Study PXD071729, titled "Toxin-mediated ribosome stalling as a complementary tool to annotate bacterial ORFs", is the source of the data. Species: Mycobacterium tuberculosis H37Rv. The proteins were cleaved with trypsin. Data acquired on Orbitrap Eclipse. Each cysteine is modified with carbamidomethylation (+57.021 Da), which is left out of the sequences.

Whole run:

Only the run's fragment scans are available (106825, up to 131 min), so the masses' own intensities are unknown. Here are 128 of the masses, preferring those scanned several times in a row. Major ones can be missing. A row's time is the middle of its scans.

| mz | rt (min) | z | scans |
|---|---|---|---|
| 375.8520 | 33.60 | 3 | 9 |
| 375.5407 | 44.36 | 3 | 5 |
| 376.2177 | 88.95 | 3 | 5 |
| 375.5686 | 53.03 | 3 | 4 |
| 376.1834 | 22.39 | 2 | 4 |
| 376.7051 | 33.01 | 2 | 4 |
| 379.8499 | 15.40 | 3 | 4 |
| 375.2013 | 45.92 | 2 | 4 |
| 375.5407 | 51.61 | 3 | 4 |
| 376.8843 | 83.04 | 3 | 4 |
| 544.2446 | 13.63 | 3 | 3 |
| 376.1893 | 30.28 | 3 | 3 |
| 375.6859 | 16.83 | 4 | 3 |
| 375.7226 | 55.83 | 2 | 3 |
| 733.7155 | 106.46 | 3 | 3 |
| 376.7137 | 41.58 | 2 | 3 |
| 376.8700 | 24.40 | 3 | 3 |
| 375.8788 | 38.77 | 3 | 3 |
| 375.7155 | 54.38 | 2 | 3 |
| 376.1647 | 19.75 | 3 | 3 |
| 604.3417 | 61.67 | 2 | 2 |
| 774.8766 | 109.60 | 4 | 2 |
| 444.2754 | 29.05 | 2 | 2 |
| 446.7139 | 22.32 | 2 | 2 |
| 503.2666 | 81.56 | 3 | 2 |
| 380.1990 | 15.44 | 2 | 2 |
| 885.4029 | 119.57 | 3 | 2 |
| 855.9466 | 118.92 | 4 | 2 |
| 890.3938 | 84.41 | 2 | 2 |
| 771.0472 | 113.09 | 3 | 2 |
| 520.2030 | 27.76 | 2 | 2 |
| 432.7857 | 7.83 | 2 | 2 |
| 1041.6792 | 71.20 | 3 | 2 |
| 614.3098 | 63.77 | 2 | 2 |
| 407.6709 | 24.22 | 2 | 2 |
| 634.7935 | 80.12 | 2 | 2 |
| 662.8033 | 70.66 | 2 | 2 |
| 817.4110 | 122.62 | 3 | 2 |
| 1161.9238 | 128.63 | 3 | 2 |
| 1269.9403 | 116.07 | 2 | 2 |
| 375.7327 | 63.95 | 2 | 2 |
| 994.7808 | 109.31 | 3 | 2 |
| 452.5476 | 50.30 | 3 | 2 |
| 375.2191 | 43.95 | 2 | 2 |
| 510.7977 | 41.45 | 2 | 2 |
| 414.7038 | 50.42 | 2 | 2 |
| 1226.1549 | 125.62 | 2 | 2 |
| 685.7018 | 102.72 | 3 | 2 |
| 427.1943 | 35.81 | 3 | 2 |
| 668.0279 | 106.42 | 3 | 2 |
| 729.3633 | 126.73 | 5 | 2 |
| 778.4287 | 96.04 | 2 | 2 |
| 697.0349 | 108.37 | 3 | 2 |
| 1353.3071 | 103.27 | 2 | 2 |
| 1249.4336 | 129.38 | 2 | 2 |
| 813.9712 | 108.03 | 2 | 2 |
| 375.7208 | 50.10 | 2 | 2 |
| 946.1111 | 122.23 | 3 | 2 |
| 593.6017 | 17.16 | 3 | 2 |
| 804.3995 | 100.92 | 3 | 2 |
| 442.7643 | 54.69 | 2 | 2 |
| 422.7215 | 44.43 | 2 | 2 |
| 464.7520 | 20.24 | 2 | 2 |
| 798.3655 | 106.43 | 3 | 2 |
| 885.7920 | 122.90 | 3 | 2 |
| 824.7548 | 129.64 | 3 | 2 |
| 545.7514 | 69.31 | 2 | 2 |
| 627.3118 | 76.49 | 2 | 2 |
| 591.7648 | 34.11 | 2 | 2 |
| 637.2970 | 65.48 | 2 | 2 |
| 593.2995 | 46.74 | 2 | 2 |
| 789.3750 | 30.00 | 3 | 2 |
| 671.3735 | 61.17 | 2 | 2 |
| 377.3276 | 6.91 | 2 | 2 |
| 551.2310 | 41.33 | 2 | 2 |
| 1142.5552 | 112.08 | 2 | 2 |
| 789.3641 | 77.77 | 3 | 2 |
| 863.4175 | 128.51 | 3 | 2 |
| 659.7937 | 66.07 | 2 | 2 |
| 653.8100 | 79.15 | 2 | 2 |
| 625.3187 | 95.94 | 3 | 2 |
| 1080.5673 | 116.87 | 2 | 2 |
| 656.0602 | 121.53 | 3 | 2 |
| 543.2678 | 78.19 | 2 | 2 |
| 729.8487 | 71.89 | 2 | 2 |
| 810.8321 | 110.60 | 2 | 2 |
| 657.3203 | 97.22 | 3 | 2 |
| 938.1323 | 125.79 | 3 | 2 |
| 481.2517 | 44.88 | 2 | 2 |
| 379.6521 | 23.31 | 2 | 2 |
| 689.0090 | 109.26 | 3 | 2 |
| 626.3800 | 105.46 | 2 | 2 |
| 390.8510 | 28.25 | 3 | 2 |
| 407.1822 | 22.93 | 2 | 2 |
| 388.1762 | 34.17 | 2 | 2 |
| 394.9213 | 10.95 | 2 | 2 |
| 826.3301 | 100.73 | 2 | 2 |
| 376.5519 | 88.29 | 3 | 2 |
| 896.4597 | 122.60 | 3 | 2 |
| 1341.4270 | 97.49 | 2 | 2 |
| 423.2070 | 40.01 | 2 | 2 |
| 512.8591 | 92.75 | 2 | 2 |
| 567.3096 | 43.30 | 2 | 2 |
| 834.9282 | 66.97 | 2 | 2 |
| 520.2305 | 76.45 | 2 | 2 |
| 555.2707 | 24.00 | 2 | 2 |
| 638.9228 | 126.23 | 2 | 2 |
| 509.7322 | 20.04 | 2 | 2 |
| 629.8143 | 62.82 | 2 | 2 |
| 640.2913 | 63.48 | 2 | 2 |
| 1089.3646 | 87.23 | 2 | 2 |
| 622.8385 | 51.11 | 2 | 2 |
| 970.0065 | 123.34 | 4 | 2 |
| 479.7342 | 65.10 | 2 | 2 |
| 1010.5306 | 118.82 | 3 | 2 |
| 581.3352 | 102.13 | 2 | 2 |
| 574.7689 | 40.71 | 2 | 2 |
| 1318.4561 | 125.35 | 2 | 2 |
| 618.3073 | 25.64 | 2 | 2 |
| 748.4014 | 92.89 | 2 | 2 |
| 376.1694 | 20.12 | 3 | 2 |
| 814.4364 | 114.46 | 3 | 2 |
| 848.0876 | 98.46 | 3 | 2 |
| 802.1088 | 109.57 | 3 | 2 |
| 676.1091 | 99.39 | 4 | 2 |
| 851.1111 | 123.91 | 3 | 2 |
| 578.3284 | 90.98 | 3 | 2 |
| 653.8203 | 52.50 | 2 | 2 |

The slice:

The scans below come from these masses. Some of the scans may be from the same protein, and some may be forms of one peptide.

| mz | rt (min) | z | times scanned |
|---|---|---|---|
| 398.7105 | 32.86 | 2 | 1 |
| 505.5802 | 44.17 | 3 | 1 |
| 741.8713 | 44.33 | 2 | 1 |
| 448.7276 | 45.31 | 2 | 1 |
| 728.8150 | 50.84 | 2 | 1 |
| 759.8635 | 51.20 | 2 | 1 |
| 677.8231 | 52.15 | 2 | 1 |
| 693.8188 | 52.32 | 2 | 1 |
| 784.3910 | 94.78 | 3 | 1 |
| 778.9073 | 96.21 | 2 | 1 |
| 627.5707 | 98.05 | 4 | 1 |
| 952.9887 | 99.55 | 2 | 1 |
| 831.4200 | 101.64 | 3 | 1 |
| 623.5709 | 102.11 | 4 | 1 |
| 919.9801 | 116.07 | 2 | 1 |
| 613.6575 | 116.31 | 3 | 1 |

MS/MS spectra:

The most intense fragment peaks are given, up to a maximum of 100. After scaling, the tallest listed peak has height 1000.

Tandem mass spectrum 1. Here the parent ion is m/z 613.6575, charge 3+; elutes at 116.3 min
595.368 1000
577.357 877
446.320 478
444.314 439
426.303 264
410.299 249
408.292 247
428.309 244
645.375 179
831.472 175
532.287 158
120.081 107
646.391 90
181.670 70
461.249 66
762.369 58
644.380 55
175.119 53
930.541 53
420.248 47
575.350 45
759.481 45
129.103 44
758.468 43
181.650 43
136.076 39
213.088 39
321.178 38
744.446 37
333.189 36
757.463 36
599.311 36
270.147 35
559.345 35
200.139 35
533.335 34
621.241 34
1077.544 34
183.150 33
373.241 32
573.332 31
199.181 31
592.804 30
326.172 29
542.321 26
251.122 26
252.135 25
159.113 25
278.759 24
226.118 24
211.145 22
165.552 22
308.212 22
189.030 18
Hits:
* MFGIQNAFVSVLAQGTR | 99%
Peak assignments:
- 645.375: y6+
- 831.472: y8+
- 532.287: y5+
- 120.081: Imm-F
- 461.249: y4+
- 762.369: b7+
- 175.119: y1+
- 930.541: y9+
- 744.446: y7+
- 333.189: y3+
- 251.122: a2+

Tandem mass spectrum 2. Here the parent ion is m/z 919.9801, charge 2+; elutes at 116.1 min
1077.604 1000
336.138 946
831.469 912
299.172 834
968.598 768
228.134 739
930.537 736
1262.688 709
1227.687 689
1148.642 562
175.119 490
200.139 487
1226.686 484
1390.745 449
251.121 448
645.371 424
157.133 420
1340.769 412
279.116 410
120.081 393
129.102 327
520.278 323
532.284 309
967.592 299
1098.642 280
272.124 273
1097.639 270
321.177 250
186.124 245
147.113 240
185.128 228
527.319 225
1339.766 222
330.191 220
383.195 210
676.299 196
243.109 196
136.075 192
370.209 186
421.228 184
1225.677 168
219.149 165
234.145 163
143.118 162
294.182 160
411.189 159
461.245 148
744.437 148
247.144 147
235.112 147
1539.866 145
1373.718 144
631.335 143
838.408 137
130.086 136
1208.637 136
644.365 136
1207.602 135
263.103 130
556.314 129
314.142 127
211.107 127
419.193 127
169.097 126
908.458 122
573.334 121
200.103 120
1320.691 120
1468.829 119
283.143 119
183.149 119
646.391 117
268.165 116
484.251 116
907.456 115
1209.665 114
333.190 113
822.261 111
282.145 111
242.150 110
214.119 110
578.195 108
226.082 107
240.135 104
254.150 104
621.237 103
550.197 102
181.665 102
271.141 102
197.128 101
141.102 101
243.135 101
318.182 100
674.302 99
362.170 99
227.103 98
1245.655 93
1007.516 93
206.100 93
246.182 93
Same neutral mass as scan 1, in a different charge state and at about the same time. Recurring here: that scan's y1+, y3+, y4+, y5+, y6+, y7+, y8+ and y9+.
Hits:
* MFGIQNAFVSVLAQGTR | 99%
Peak assignments:
- 1077.604: y10+
- 336.138: b3+
- 831.469: y8+
- 930.537: y9+
- 1262.688: y12+
- 1148.642: y11+
- 175.119: y1+
- 1390.745: y13+
- 251.121: a2+
- 645.371: y6+
- 279.116: b2+
- 120.081: Imm-F
- 532.284: y5+
- 461.245: y4+
- 744.437: y7+
- 1373.718: y13-NH3+
- 333.190: y3+
- 318.182: internal FGI
- 674.302: b6-NH3+
- 1245.655: y12-NH3+
Apparently also in the isolation window: NLAAQIEEPILAGLIDR, 2+, precursor 918.51. Ions: b2+ 228.134, b3+ 299.172, b4+ 370.209, y5+ 573.334, y9+ 967.592, y11+ 1225.677

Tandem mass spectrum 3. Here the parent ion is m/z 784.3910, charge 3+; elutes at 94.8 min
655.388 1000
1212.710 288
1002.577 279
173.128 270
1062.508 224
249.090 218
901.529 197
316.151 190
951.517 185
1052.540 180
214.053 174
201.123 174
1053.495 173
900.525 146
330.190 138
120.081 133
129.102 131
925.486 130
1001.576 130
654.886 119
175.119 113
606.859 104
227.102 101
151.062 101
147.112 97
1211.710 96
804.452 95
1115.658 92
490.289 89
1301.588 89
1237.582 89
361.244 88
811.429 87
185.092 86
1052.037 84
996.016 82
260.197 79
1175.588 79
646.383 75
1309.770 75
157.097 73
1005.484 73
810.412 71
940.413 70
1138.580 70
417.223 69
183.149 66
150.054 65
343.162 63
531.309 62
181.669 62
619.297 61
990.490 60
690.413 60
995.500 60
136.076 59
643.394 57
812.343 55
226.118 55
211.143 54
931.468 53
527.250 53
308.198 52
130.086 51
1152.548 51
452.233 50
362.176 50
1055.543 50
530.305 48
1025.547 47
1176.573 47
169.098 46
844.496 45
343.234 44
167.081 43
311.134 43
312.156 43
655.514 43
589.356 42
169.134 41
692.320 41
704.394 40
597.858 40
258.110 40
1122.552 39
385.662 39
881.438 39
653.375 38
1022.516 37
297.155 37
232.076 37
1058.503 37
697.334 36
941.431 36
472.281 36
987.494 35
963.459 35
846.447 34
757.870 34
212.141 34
Hits:
* TM(+15.99)IQARPEDAGDVFNTVETIK | 99%
Peak assignments:
- 249.090: b2+
- 951.517: y8+
- 1052.540: y19++ isotope
- 120.081: Imm-F
- 129.102: y1-H2O+
- 147.112: y1+
- 804.452: y7+
- 490.289: y4+
- 1301.588: b12+
- 1237.582: b12-CH4SO+
- 361.244: y3+
- 185.092: b2-CH4SO+
- 1052.037: y19++
- 260.197: y2+
- 690.413: y6+
- 995.500: y18++
- 931.468: y17++
- 130.086: y1-NH3+
- 362.176: b3+
- 343.234: y3-H2O+
- 589.356: y5+
- 692.320: b13-NH3++
- 1122.552: b11-CH4SO+
- 653.375: b6-CH4SO+
- 1058.503: b9+
- 472.281: y4-H2O+
Apparently also in the isolation window: AGEPPLTGSLLIGGAGR, 2+, precursor 783.44. Ions: y1+ 175.119, b3+ 258.110, y5+ 417.223, y6+ 530.305, y7+ 643.394, y10+ 900.525, y11+ 1001.576, y13+ 1211.710

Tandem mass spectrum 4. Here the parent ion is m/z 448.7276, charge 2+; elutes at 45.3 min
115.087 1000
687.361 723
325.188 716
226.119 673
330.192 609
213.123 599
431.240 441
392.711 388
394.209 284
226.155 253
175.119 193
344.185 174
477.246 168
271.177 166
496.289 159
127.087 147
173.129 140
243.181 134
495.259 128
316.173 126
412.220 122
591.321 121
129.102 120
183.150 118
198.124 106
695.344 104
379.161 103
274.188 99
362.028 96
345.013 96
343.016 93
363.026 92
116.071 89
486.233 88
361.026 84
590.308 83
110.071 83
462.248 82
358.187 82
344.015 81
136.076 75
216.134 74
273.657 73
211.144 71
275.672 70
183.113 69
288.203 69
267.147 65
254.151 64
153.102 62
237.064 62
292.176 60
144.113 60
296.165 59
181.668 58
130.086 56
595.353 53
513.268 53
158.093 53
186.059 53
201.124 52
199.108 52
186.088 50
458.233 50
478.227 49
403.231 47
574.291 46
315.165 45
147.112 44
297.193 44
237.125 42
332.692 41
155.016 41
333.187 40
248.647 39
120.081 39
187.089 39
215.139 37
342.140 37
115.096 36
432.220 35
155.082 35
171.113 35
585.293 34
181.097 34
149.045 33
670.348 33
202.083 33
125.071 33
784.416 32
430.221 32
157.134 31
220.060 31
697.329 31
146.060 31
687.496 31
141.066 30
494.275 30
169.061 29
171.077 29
Hits:
* ANSNVPTPP | 35%
* something unlisted | 65%
Peak assignments:
- 213.123: y2+
- 116.071: y1+
- 486.233: b5+
- 296.165: y3-H2O+
- 158.093: a2+
- 186.088: b2+
- 458.233: a5+
- 169.061: b2-NH3+

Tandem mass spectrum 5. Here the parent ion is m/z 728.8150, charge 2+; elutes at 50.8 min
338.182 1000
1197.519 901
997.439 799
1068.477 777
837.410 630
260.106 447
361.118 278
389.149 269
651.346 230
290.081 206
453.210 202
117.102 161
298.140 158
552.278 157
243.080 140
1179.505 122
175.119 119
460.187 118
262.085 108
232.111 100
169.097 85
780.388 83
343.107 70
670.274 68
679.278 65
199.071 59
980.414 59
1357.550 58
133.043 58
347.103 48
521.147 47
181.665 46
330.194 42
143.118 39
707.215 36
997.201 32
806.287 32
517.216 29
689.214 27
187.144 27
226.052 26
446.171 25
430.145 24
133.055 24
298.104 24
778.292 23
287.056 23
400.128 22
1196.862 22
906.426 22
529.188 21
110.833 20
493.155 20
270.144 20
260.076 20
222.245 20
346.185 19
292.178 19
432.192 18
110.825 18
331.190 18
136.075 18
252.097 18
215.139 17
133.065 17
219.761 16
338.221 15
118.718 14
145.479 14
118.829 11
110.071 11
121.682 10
Hits:
* VCEACGEVVDYR | 99%
Peak assignments:
- 338.182: y2+
- 1197.519: y10+
- 997.439: y8+
- 1068.477: y9+
- 837.410: y7+
- 260.106: b2+
- 361.118: internal CEA
- 389.149: b3+
- 651.346: y5+
- 290.081: internal CE
- 453.210: y3+
- 552.278: y4+
- 1179.505: y10-H2O+
- 175.119: y1+
- 460.187: b4+
- 262.085: internal CE-CO
- 232.111: a2+
- 780.388: y6+
- 343.107: internal CEA-H2O
- 670.274: y11-H2O++
- 679.278: y11++
- 980.414: y8-NH3+
- 1357.550: y11+
- 133.043: Imm-C(cam)
- 347.103: internal CGE
- 521.147: internal CEAC
- 806.287: b7+
- 446.171: internal CGEV
- 432.192: a4+
- 136.075: Imm-Y

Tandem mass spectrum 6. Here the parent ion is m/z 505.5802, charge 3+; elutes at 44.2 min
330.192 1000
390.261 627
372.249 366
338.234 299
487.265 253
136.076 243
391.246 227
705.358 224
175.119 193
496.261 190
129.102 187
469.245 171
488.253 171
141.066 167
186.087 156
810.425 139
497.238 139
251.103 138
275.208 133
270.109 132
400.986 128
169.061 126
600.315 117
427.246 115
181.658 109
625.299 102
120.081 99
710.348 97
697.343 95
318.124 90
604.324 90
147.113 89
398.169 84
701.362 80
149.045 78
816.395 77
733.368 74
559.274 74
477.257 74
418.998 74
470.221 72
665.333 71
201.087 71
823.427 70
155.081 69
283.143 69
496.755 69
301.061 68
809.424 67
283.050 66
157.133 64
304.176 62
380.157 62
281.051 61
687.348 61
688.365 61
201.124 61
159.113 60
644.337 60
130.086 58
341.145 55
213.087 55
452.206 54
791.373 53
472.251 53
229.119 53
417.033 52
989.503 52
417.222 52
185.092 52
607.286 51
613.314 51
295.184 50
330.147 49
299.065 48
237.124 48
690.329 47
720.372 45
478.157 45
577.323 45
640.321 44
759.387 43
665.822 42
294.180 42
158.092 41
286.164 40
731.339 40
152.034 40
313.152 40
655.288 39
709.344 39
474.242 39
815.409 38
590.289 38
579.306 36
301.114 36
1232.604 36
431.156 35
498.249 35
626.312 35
Hits:
* ANPDGAGVQPW(+31.99)DKK | 40%
* something unlisted | 60%
Peak assignments:
- 705.358: y5+
- 129.102: y1-H2O+
- 186.087: b2+
- 275.208: y2+
- 169.061: b2-NH3+
- 147.113: y1+
- 398.169: b4+
- 816.395: y6-NH3+
- 665.333: y12++
- 283.143: b3+
- 380.157: b4-H2O+
- 687.348: y5-H2O+
- 130.086: y1-NH3+
- 989.503: y8+
- 158.092: a2+
- 815.409: y6-H2O+
- 590.289: y4-H2O+
- 1232.604: y11+

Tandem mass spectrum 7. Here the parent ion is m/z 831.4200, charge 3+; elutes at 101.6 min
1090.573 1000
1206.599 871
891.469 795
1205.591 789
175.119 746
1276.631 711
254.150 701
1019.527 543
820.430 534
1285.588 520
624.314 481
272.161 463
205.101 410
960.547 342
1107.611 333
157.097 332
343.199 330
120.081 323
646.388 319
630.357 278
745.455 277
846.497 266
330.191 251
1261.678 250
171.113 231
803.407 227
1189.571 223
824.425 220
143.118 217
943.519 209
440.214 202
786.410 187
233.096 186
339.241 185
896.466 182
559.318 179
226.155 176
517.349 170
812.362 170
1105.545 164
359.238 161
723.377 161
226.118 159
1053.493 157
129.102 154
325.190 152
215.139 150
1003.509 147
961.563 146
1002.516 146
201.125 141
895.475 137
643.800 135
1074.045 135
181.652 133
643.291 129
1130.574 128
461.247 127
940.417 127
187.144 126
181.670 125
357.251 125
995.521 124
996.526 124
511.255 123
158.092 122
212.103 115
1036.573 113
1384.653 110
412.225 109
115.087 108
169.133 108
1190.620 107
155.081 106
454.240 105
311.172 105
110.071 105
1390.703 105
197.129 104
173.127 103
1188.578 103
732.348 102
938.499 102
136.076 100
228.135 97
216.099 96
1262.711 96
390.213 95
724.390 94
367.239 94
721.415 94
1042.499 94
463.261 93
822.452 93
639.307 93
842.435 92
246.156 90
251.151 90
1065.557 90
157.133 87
Hits: none found

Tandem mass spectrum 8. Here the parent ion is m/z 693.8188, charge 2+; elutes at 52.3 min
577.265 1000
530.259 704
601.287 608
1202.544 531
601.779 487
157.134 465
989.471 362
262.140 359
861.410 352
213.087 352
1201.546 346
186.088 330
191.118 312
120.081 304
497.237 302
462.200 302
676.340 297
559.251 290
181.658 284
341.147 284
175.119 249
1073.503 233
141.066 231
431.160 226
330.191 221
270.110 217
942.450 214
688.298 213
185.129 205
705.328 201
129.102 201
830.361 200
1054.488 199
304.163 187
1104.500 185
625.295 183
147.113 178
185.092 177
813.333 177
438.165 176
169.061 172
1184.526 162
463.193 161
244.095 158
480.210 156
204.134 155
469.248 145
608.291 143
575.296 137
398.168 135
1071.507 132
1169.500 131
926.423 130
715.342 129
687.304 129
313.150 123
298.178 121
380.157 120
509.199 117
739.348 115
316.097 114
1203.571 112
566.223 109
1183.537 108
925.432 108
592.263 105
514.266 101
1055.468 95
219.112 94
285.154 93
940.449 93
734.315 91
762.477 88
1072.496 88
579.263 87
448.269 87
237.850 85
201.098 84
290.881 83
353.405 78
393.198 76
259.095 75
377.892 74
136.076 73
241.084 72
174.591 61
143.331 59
Hits:
* ANPDGAGVQPW(+31.99)DK | 90%
Peak assignments:
- 577.265: y4+
- 989.471: y9+
- 262.140: y2+
- 861.410: y7+
- 1201.546: y11+
- 186.088: b2+
- 497.237: internal PDGAGV
- 462.200: y3-H2O+
- 559.251: y4-H2O+
- 341.147: internal PDGA
- 431.160: internal PW(+31.99)D
- 270.110: internal PDG
- 688.298: y5-NH3+
- 705.328: y5+
- 129.102: y1-H2O+
- 1104.500: y10+
- 147.113: y1+
- 438.165: b5-NH3+
- 169.061: b2-NH3+
- 1184.526: y11-NH3+
- 244.095: internal DGA
- 480.210: y3+
- 398.168: b4+
- 380.157: b4-H2O+
- 509.199: b6-NH3+
- 566.223: b7-NH3+
- 1183.537: y11-H2O+

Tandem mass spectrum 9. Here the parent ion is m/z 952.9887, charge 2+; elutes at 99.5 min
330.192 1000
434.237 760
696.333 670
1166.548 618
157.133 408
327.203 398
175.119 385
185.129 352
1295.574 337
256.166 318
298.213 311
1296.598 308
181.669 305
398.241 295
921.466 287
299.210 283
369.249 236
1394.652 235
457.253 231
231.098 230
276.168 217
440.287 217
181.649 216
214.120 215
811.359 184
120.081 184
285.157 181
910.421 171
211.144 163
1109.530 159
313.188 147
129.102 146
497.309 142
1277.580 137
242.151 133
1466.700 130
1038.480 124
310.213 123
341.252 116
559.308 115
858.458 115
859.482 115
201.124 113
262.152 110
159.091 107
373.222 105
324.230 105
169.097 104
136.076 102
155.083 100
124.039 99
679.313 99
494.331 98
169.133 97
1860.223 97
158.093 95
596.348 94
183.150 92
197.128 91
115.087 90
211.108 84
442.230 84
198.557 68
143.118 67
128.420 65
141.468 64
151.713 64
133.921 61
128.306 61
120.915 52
Hits:
* AILAAAVEGAQVDFDTASR | 99%
Peak assignments:
- 434.237: y4+
- 696.333: y6+
- 1166.548: y11+
- 157.133: a2+
- 327.203: internal LAAA
- 175.119: y1+
- 185.129: b2+
- 1295.574: y12+
- 256.166: internal LAA
- 298.213: b3+
- 369.249: b4+
- 1394.652: y13+
- 440.287: b5+
- 214.120: internal AAA
- 811.359: y7+
- 120.081: Imm-F
- 910.421: y8+
- 1109.530: y10+
- 313.188: internal AAAV
- 1277.580: y12-H2O+
- 242.151: internal AAV
- 1038.480: y9+
- 341.252: a4+
- 262.152: y2+
- 679.313: y6-NH3+
- 158.093: y1-NH3+

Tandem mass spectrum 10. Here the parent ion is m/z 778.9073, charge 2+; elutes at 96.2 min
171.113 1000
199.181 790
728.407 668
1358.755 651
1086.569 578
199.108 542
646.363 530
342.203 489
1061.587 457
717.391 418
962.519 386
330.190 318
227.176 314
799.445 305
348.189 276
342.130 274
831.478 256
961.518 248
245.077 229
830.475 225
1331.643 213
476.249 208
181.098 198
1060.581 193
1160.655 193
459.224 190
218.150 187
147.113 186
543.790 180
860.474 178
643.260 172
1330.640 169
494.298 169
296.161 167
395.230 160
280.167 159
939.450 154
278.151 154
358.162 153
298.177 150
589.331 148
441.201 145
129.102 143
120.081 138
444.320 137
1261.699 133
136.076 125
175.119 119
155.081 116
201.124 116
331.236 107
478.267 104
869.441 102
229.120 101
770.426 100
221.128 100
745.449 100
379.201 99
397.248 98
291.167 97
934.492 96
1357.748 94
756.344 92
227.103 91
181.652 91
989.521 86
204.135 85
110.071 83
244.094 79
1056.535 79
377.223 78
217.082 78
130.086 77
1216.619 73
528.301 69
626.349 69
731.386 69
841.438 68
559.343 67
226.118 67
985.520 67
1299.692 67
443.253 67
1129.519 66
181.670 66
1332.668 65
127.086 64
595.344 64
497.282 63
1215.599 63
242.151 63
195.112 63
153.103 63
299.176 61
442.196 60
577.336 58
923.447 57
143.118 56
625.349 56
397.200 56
Hits:
* LLDEPEDVSDLLAK | 99%
Peak assignments:
- 199.181: a2+
- 1086.569: y10+
- 342.203: b3+
- 227.176: b2+
- 342.130: internal DEP
- 1331.643: y12+ isotope
- 218.150: y2+
- 147.113: y1+
- 543.790: y10++
- 860.474: y8+
- 643.260: internal PEDVSD
- 1330.640: y12+
- 358.162: internal LDE
- 441.201: internal PEDV
- 129.102: y1-H2O+
- 444.320: y4+
- 201.124: y2-NH3+
- 331.236: y3+
- 745.449: y7+
- 989.521: y9+
- 130.086: y1-NH3+
- 559.343: y5+
Apparently also in the isolation window: TPPTVVMLAGLQGSGK, 2+, precursor 778.43. Ions: b2+ 199.108, y2+ 204.135, y3+ 291.167, b3+ 296.161, y4+ 348.189, y5+ 476.249, y6+ 589.331, b6+ 595.344, y8+ 717.391, y9+ 830.475, y10+ 961.518, y11+ 1060.581, y14+ 1357.748

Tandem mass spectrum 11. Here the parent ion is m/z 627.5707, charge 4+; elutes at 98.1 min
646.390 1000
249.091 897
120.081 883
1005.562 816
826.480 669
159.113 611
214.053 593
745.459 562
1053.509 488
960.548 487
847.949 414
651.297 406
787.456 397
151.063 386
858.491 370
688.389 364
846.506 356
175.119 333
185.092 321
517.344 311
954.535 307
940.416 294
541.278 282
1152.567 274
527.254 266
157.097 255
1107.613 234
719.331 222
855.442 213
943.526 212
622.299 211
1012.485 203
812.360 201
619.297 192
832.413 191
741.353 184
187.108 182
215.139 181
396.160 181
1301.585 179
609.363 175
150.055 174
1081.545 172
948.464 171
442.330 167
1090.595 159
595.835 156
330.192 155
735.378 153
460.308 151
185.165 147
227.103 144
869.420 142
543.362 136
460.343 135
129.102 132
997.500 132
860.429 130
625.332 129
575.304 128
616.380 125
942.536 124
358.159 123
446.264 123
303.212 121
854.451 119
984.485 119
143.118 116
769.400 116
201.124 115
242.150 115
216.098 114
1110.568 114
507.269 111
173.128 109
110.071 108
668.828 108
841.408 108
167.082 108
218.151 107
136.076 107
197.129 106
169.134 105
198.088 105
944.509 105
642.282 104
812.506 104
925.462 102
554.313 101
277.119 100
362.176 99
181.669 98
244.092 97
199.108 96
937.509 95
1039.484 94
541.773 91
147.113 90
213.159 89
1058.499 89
Against scan 3, this peptide measures about 156.10 Da heavier. Recurring here: scan 3's b2+, b3+, b9+ and b12+. Moved by the same mass: that scan's y1+ to 303.212 (y2+ here), y3+ to 517.344 (y4+ here), y4+ to 646.390 (y5+ here), y5+ to 745.459 (y6+ here), y6+ to 846.506 (y7+ here).
Hits:
* TM(+15.99)IQARPEDAGDVFNTVETIKR | 99%
Peak assignments:
- 646.390: y5+
- 249.091: b2+
- 120.081: Imm-F
- 745.459: y6+
- 960.548: y8+
- 651.297: b12++
- 846.506: y7+
- 175.119: y1+
- 185.092: b2-CH4SO+
- 517.344: y4+
- 1107.613: y9+
- 943.526: y8-NH3+
- 1301.585: b12+
- 1090.595: y9-NH3+
- 942.536: y8-H2O+
- 303.212: y2+
- 642.282: b12-H2O++
- 925.462: b8-H2O+
- 554.313: y9++
- 362.176: b3+
- 244.092: internal DAG
- 1058.499: b9+

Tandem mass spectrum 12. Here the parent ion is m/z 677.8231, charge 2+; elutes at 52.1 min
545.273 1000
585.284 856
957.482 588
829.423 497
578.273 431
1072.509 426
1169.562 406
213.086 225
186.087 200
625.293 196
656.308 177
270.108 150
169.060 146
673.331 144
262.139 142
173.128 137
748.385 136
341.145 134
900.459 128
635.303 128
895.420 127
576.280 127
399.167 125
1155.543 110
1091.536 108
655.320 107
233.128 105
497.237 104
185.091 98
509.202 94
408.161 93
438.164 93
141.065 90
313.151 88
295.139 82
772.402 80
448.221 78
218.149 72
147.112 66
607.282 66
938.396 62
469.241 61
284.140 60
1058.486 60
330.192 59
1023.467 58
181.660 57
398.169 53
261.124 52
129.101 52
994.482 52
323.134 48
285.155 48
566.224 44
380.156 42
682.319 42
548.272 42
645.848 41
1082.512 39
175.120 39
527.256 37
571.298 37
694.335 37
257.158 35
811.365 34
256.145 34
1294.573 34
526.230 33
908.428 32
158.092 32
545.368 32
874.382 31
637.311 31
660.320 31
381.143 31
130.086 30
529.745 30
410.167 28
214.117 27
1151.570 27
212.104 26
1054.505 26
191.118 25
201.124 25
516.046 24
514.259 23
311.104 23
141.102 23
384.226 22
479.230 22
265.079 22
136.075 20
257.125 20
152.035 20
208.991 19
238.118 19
Relative to scan 8, the neutral mass is about 31.99 Da lighter. Shared peaks include that scan's b2+, b4+, y1+ and y2+. Moved by the same mass: that scan's y3+ to 448.221, y4+ to 545.273, y5+ to 673.331, y7+ to 829.423, y9+ to 957.482.
Hits:
* ANPDGAGVQPWDK | 99%
Peak assignments:
- 545.273: y4+
- 585.284: y11++
- 957.482: y9+
- 829.423: y7+
- 1072.509: y10+
- 1169.562: y11+
- 213.086: internal PD
- 186.087: b2+
- 656.308: y5-NH3+
- 270.108: internal PDG
- 169.060: b2-NH3+
- 673.331: y5+
- 262.139: y2+
- 341.145: internal PDGA
- 900.459: y8+
- 576.280: y11-H2O++
- 399.167: internal PWD
- 655.320: y5-H2O+
- 497.237: internal PDGAGV
- 185.091: internal PD-CO
- 509.202: b6-NH3+
- 438.164: b5-NH3+
- 772.402: y6+
- 448.221: y3+
- 147.112: y1+
- 284.140: internal PW
- 398.169: b4+
- 129.101: y1-H2O+
- 285.155: internal GVQ
- 566.224: b7-NH3+
- 380.156: b4-H2O+
- 682.319: b8+
- 256.145: internal PW-CO
- 526.230: b6+
- 158.092: a2+
- 381.143: b4-NH3+
- 130.086: y1-NH3+
- 212.104: internal NP
- 1054.505: y10-H2O+

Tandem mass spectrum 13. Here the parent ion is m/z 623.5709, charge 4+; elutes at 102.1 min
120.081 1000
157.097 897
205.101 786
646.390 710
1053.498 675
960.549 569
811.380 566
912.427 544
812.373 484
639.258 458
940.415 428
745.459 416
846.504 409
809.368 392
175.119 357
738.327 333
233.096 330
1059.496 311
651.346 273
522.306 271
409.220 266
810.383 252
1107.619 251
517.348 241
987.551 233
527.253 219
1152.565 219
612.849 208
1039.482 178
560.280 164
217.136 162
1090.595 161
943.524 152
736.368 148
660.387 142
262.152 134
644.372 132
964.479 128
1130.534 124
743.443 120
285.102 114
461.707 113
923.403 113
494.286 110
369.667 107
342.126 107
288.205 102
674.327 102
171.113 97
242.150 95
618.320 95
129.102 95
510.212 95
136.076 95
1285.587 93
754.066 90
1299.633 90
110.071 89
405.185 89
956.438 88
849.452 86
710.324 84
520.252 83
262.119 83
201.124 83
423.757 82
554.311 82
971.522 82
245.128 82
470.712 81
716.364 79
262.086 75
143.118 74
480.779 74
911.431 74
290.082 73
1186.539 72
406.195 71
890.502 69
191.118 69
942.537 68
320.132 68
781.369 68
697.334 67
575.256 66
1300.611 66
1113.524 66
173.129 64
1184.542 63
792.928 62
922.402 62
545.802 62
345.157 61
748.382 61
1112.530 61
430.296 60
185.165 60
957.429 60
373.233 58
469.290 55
Against scan 11, the neutral mass is about 16.00 Da lighter. The peaks in common include scan 11's y1+, y4+, y5+, y6+, y7+, y8+, y9+ and y9++. Shifted by that mass: that scan's b2+ to 233.096, b12+ to 1285.587.
Hits:
* TMIQARPEDAGDVFNTVETIKR | 90%
Peak assignments:
- 120.081: Imm-F
- 205.101: a2+
- 646.390: y5+
- 960.549: y8+
- 745.459: y6+
- 846.504: y7+
- 175.119: y1+
- 233.096: b2+
- 1107.619: y9+
- 517.348: y4+
- 1090.595: y9-NH3+
- 943.524: y8-NH3+
- 1285.587: b12+
- 423.757: y7++
- 554.311: y9++
- 480.779: y8++
- 942.537: y8-H2O+
- 545.802: y9-NH3++
- 373.233: y6++
- 469.290: internal IQAR
Apparently also in the isolation window: M(+15.99)HGPAEVAFTCELFSR, 3+, precursor 623.29. Ions: y2+ 262.152, b2+ 285.102, b3+ 342.126, y3+ 409.220, b5+ 510.212, y4+ 522.306, b6+ 639.258, y5+ 651.346, b7+ 738.327, b8+ 809.368, y6+ 811.380, y7+ 912.427, b9+ 956.438, y8+ 1059.496, y9+ 1130.534

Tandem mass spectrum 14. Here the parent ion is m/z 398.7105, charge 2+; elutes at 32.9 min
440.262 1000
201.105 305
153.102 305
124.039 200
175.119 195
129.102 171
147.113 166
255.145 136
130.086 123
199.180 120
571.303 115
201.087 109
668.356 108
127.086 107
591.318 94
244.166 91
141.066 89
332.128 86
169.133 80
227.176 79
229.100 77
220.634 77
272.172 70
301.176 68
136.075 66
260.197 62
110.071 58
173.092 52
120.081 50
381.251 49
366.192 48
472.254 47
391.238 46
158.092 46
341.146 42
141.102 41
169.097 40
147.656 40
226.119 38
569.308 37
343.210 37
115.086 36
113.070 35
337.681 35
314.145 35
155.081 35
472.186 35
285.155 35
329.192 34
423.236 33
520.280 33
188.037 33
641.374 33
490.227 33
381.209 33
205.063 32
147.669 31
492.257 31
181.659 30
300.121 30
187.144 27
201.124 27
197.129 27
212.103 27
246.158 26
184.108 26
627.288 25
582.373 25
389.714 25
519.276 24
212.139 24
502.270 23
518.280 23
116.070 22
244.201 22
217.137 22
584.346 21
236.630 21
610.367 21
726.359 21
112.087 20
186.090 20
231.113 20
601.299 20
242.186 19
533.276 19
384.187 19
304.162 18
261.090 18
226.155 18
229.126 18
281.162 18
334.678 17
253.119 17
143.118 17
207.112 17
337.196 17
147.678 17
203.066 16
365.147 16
Hits:
* GAPMPAPR | 99%
Peak assignments:
- 440.262: y4+
- 175.119: y1+
- 255.145: y2-NH3+
- 571.303: y5+
- 668.356: y6+
- 220.634: y4++
- 272.172: y2+
- 158.092: y1-NH3+
- 226.119: b3+
- 343.210: y3+
- 423.236: y4-NH3+
- 112.087: Imm-R-NH3
- 334.678: y6++

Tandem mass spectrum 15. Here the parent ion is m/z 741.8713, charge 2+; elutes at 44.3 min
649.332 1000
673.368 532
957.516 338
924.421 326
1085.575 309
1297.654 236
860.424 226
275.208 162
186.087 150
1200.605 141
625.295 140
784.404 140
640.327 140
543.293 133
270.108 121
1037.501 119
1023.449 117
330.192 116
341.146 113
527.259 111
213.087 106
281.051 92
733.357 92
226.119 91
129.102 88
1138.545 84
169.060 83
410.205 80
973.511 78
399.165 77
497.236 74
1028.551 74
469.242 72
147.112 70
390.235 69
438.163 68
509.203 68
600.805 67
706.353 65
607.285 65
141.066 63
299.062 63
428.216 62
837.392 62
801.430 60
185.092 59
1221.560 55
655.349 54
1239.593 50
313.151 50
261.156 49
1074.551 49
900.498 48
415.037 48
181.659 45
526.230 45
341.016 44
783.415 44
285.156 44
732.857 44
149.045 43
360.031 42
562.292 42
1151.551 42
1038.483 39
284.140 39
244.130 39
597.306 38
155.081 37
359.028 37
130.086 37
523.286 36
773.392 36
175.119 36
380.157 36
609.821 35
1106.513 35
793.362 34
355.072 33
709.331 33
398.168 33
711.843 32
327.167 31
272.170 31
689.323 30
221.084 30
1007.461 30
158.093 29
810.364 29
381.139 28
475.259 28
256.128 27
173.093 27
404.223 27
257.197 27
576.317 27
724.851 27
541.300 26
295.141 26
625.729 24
Compared with scan 12, the neutral mass is about 128.10 Da heavier. Recurring here: scan 12's b2+, b4+, b6+ and y1+. Shifted by that mass: scan 12's y2+ to 390.235 (y3+ here), y3+ to 576.317 (y4+ here), y4+ to 673.368 (y5+ here), y5+ to 801.430 (y6+ here), y6+ to 900.498 (y7+ here).
Hits:
* ANPDGAGVQPWDKK | 99%
Peak assignments:
- 649.332: y12++
- 673.368: y5+
- 957.516: y8+
- 1085.575: y10+
- 1297.654: y12+
- 275.208: y2+
- 186.087: b2+
- 1200.605: y11+
- 784.404: y6-NH3+
- 640.327: y12-H2O++
- 543.293: y10++
- 270.108: internal PDG
- 341.146: internal PDGA
- 527.259: internal PWDK
- 213.087: internal PD
- 733.357: parent-NH3++
- 226.119: internal QP
- 129.102: y1-H2O+
- 169.060: b2-NH3+
- 399.165: internal PWD
- 497.236: internal PDGAGV
- 1028.551: y9+
- 147.112: y1+
- 390.235: y3+
- 438.163: b5-NH3+
- 509.203: b6-NH3+
- 600.805: y11++
- 706.353: y13++
- 801.430: y6+
- 185.092: internal PD-CO
- 655.349: y5-H2O+
- 900.498: y7+
- 526.230: b6+
- 783.415: y6-H2O+
- 285.156: internal GVQ
- 732.857: parent-H2O++
- 284.140: internal PW
- 244.130: internal DK
- 130.086: y1-NH3+
- 380.157: b4-H2O+
- 398.168: b4+
- 158.093: a2+
- 381.139: b4-NH3+
- 257.197: y2-H2O+
- 576.317: y4+

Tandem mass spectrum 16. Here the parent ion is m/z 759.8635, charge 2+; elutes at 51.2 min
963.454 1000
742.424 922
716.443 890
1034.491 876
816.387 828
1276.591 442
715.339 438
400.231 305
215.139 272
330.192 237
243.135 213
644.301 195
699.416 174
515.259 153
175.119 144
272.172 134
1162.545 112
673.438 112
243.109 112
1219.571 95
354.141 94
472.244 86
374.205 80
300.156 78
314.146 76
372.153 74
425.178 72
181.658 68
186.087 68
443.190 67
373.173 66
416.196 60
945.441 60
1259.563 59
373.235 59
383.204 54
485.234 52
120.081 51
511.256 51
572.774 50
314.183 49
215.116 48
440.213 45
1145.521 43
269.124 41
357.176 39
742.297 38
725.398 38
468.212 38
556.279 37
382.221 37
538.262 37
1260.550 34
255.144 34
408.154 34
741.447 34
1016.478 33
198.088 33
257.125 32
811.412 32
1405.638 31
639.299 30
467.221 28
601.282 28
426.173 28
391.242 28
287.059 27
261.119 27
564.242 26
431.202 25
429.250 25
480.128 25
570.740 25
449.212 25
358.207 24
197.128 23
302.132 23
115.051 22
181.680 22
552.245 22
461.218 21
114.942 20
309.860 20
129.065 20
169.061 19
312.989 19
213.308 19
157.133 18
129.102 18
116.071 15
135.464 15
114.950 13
Hits:
* LEGGQAFTAEDQPR | 99%
Peak assignments:
- 963.454: y8+
- 1034.491: y9+
- 816.387: y7+
- 1276.591: y12+
- 715.339: y6+
- 400.231: y3+
- 215.139: a2+
- 243.135: b2+
- 644.301: y5+
- 515.259: y4+
- 175.119: y1+
- 272.172: y2+
- 1162.545: y10+
- 243.109: internal GGQ
- 1219.571: y11+
- 300.156: b3+
- 314.146: internal GGQA
- 372.153: internal EGGQ
- 186.087: internal GQ
- 945.441: y8-H2O+
- 1259.563: y12-NH3+
- 383.204: y3-NH3+
- 485.234: b5+
- 120.081: Imm-F
- 572.774: y10-H2O++
- 1145.521: y10-NH3+
- 357.176: b4+
- 468.212: b5-NH3+
- 556.279: b6+
- 382.221: y3-H2O+
- 538.262: b6-H2O+
- 255.144: y2-NH3+
- 1016.478: y9-H2O+
- 257.125: internal GQA
- 1405.638: y13+
- 467.221: b5-H2O+
- 601.282: y11-H2O++
- 115.051: internal GG

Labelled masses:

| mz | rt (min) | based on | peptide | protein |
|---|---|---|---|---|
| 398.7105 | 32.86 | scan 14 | GAPMPAPR | fadB |
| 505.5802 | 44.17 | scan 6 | ANPDGAGVQPW(+31.99)DKK (only a guess) | fadB, if the peptide is right |
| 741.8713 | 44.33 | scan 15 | ANPDGAGVQPWDKK | fadB |
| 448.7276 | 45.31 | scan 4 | ANSNVPTPP (only a guess) | mku, if the peptide is right |
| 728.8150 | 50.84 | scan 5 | VCEACGEVVDYR | mku |
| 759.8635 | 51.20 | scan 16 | LEGGQAFTAEDQPR | mku |
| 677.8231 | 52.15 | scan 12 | ANPDGAGVQPWDK | fadB |
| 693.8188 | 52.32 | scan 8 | ANPDGAGVQPW(+31.99)DK | fadB |
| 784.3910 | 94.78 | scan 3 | TM(+15.99)IQARPEDAGDVFNTVETIK | fadB |
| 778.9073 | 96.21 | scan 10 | LLDEPEDVSDLLAK | mku |
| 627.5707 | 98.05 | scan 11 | TM(+15.99)IQARPEDAGDVFNTVETIKR | fadB |
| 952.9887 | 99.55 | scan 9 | AILAAAVEGAQVDFDTASR | fadB |
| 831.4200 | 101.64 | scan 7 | unknown | - |
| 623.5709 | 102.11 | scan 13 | TMIQARPEDAGDVFNTVETIKR | fadB |
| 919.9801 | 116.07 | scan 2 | MFGIQNAFVSVLAQGTR | fadB |
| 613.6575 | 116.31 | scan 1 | MFGIQNAFVSVLAQGTR | fadB |

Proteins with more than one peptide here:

- Scans 1, 2, 3, 8, 9, 11, 12, 13, 14 and 15: 7 peptides of Probable fatty oxidation protein FadB (fadB, O53872). These scans cover residues 72-93, 159-175, 211-224 and 255-281 of its 720 residues. Scan 6 may belong here too.
- Scans 5, 10 and 16: 3 peptides of Non-homologous end joining protein Ku (mku, P9WKD9). These scans cover residues 47-58 and 227-254 of its 273 residues. Scan 4 may belong here too.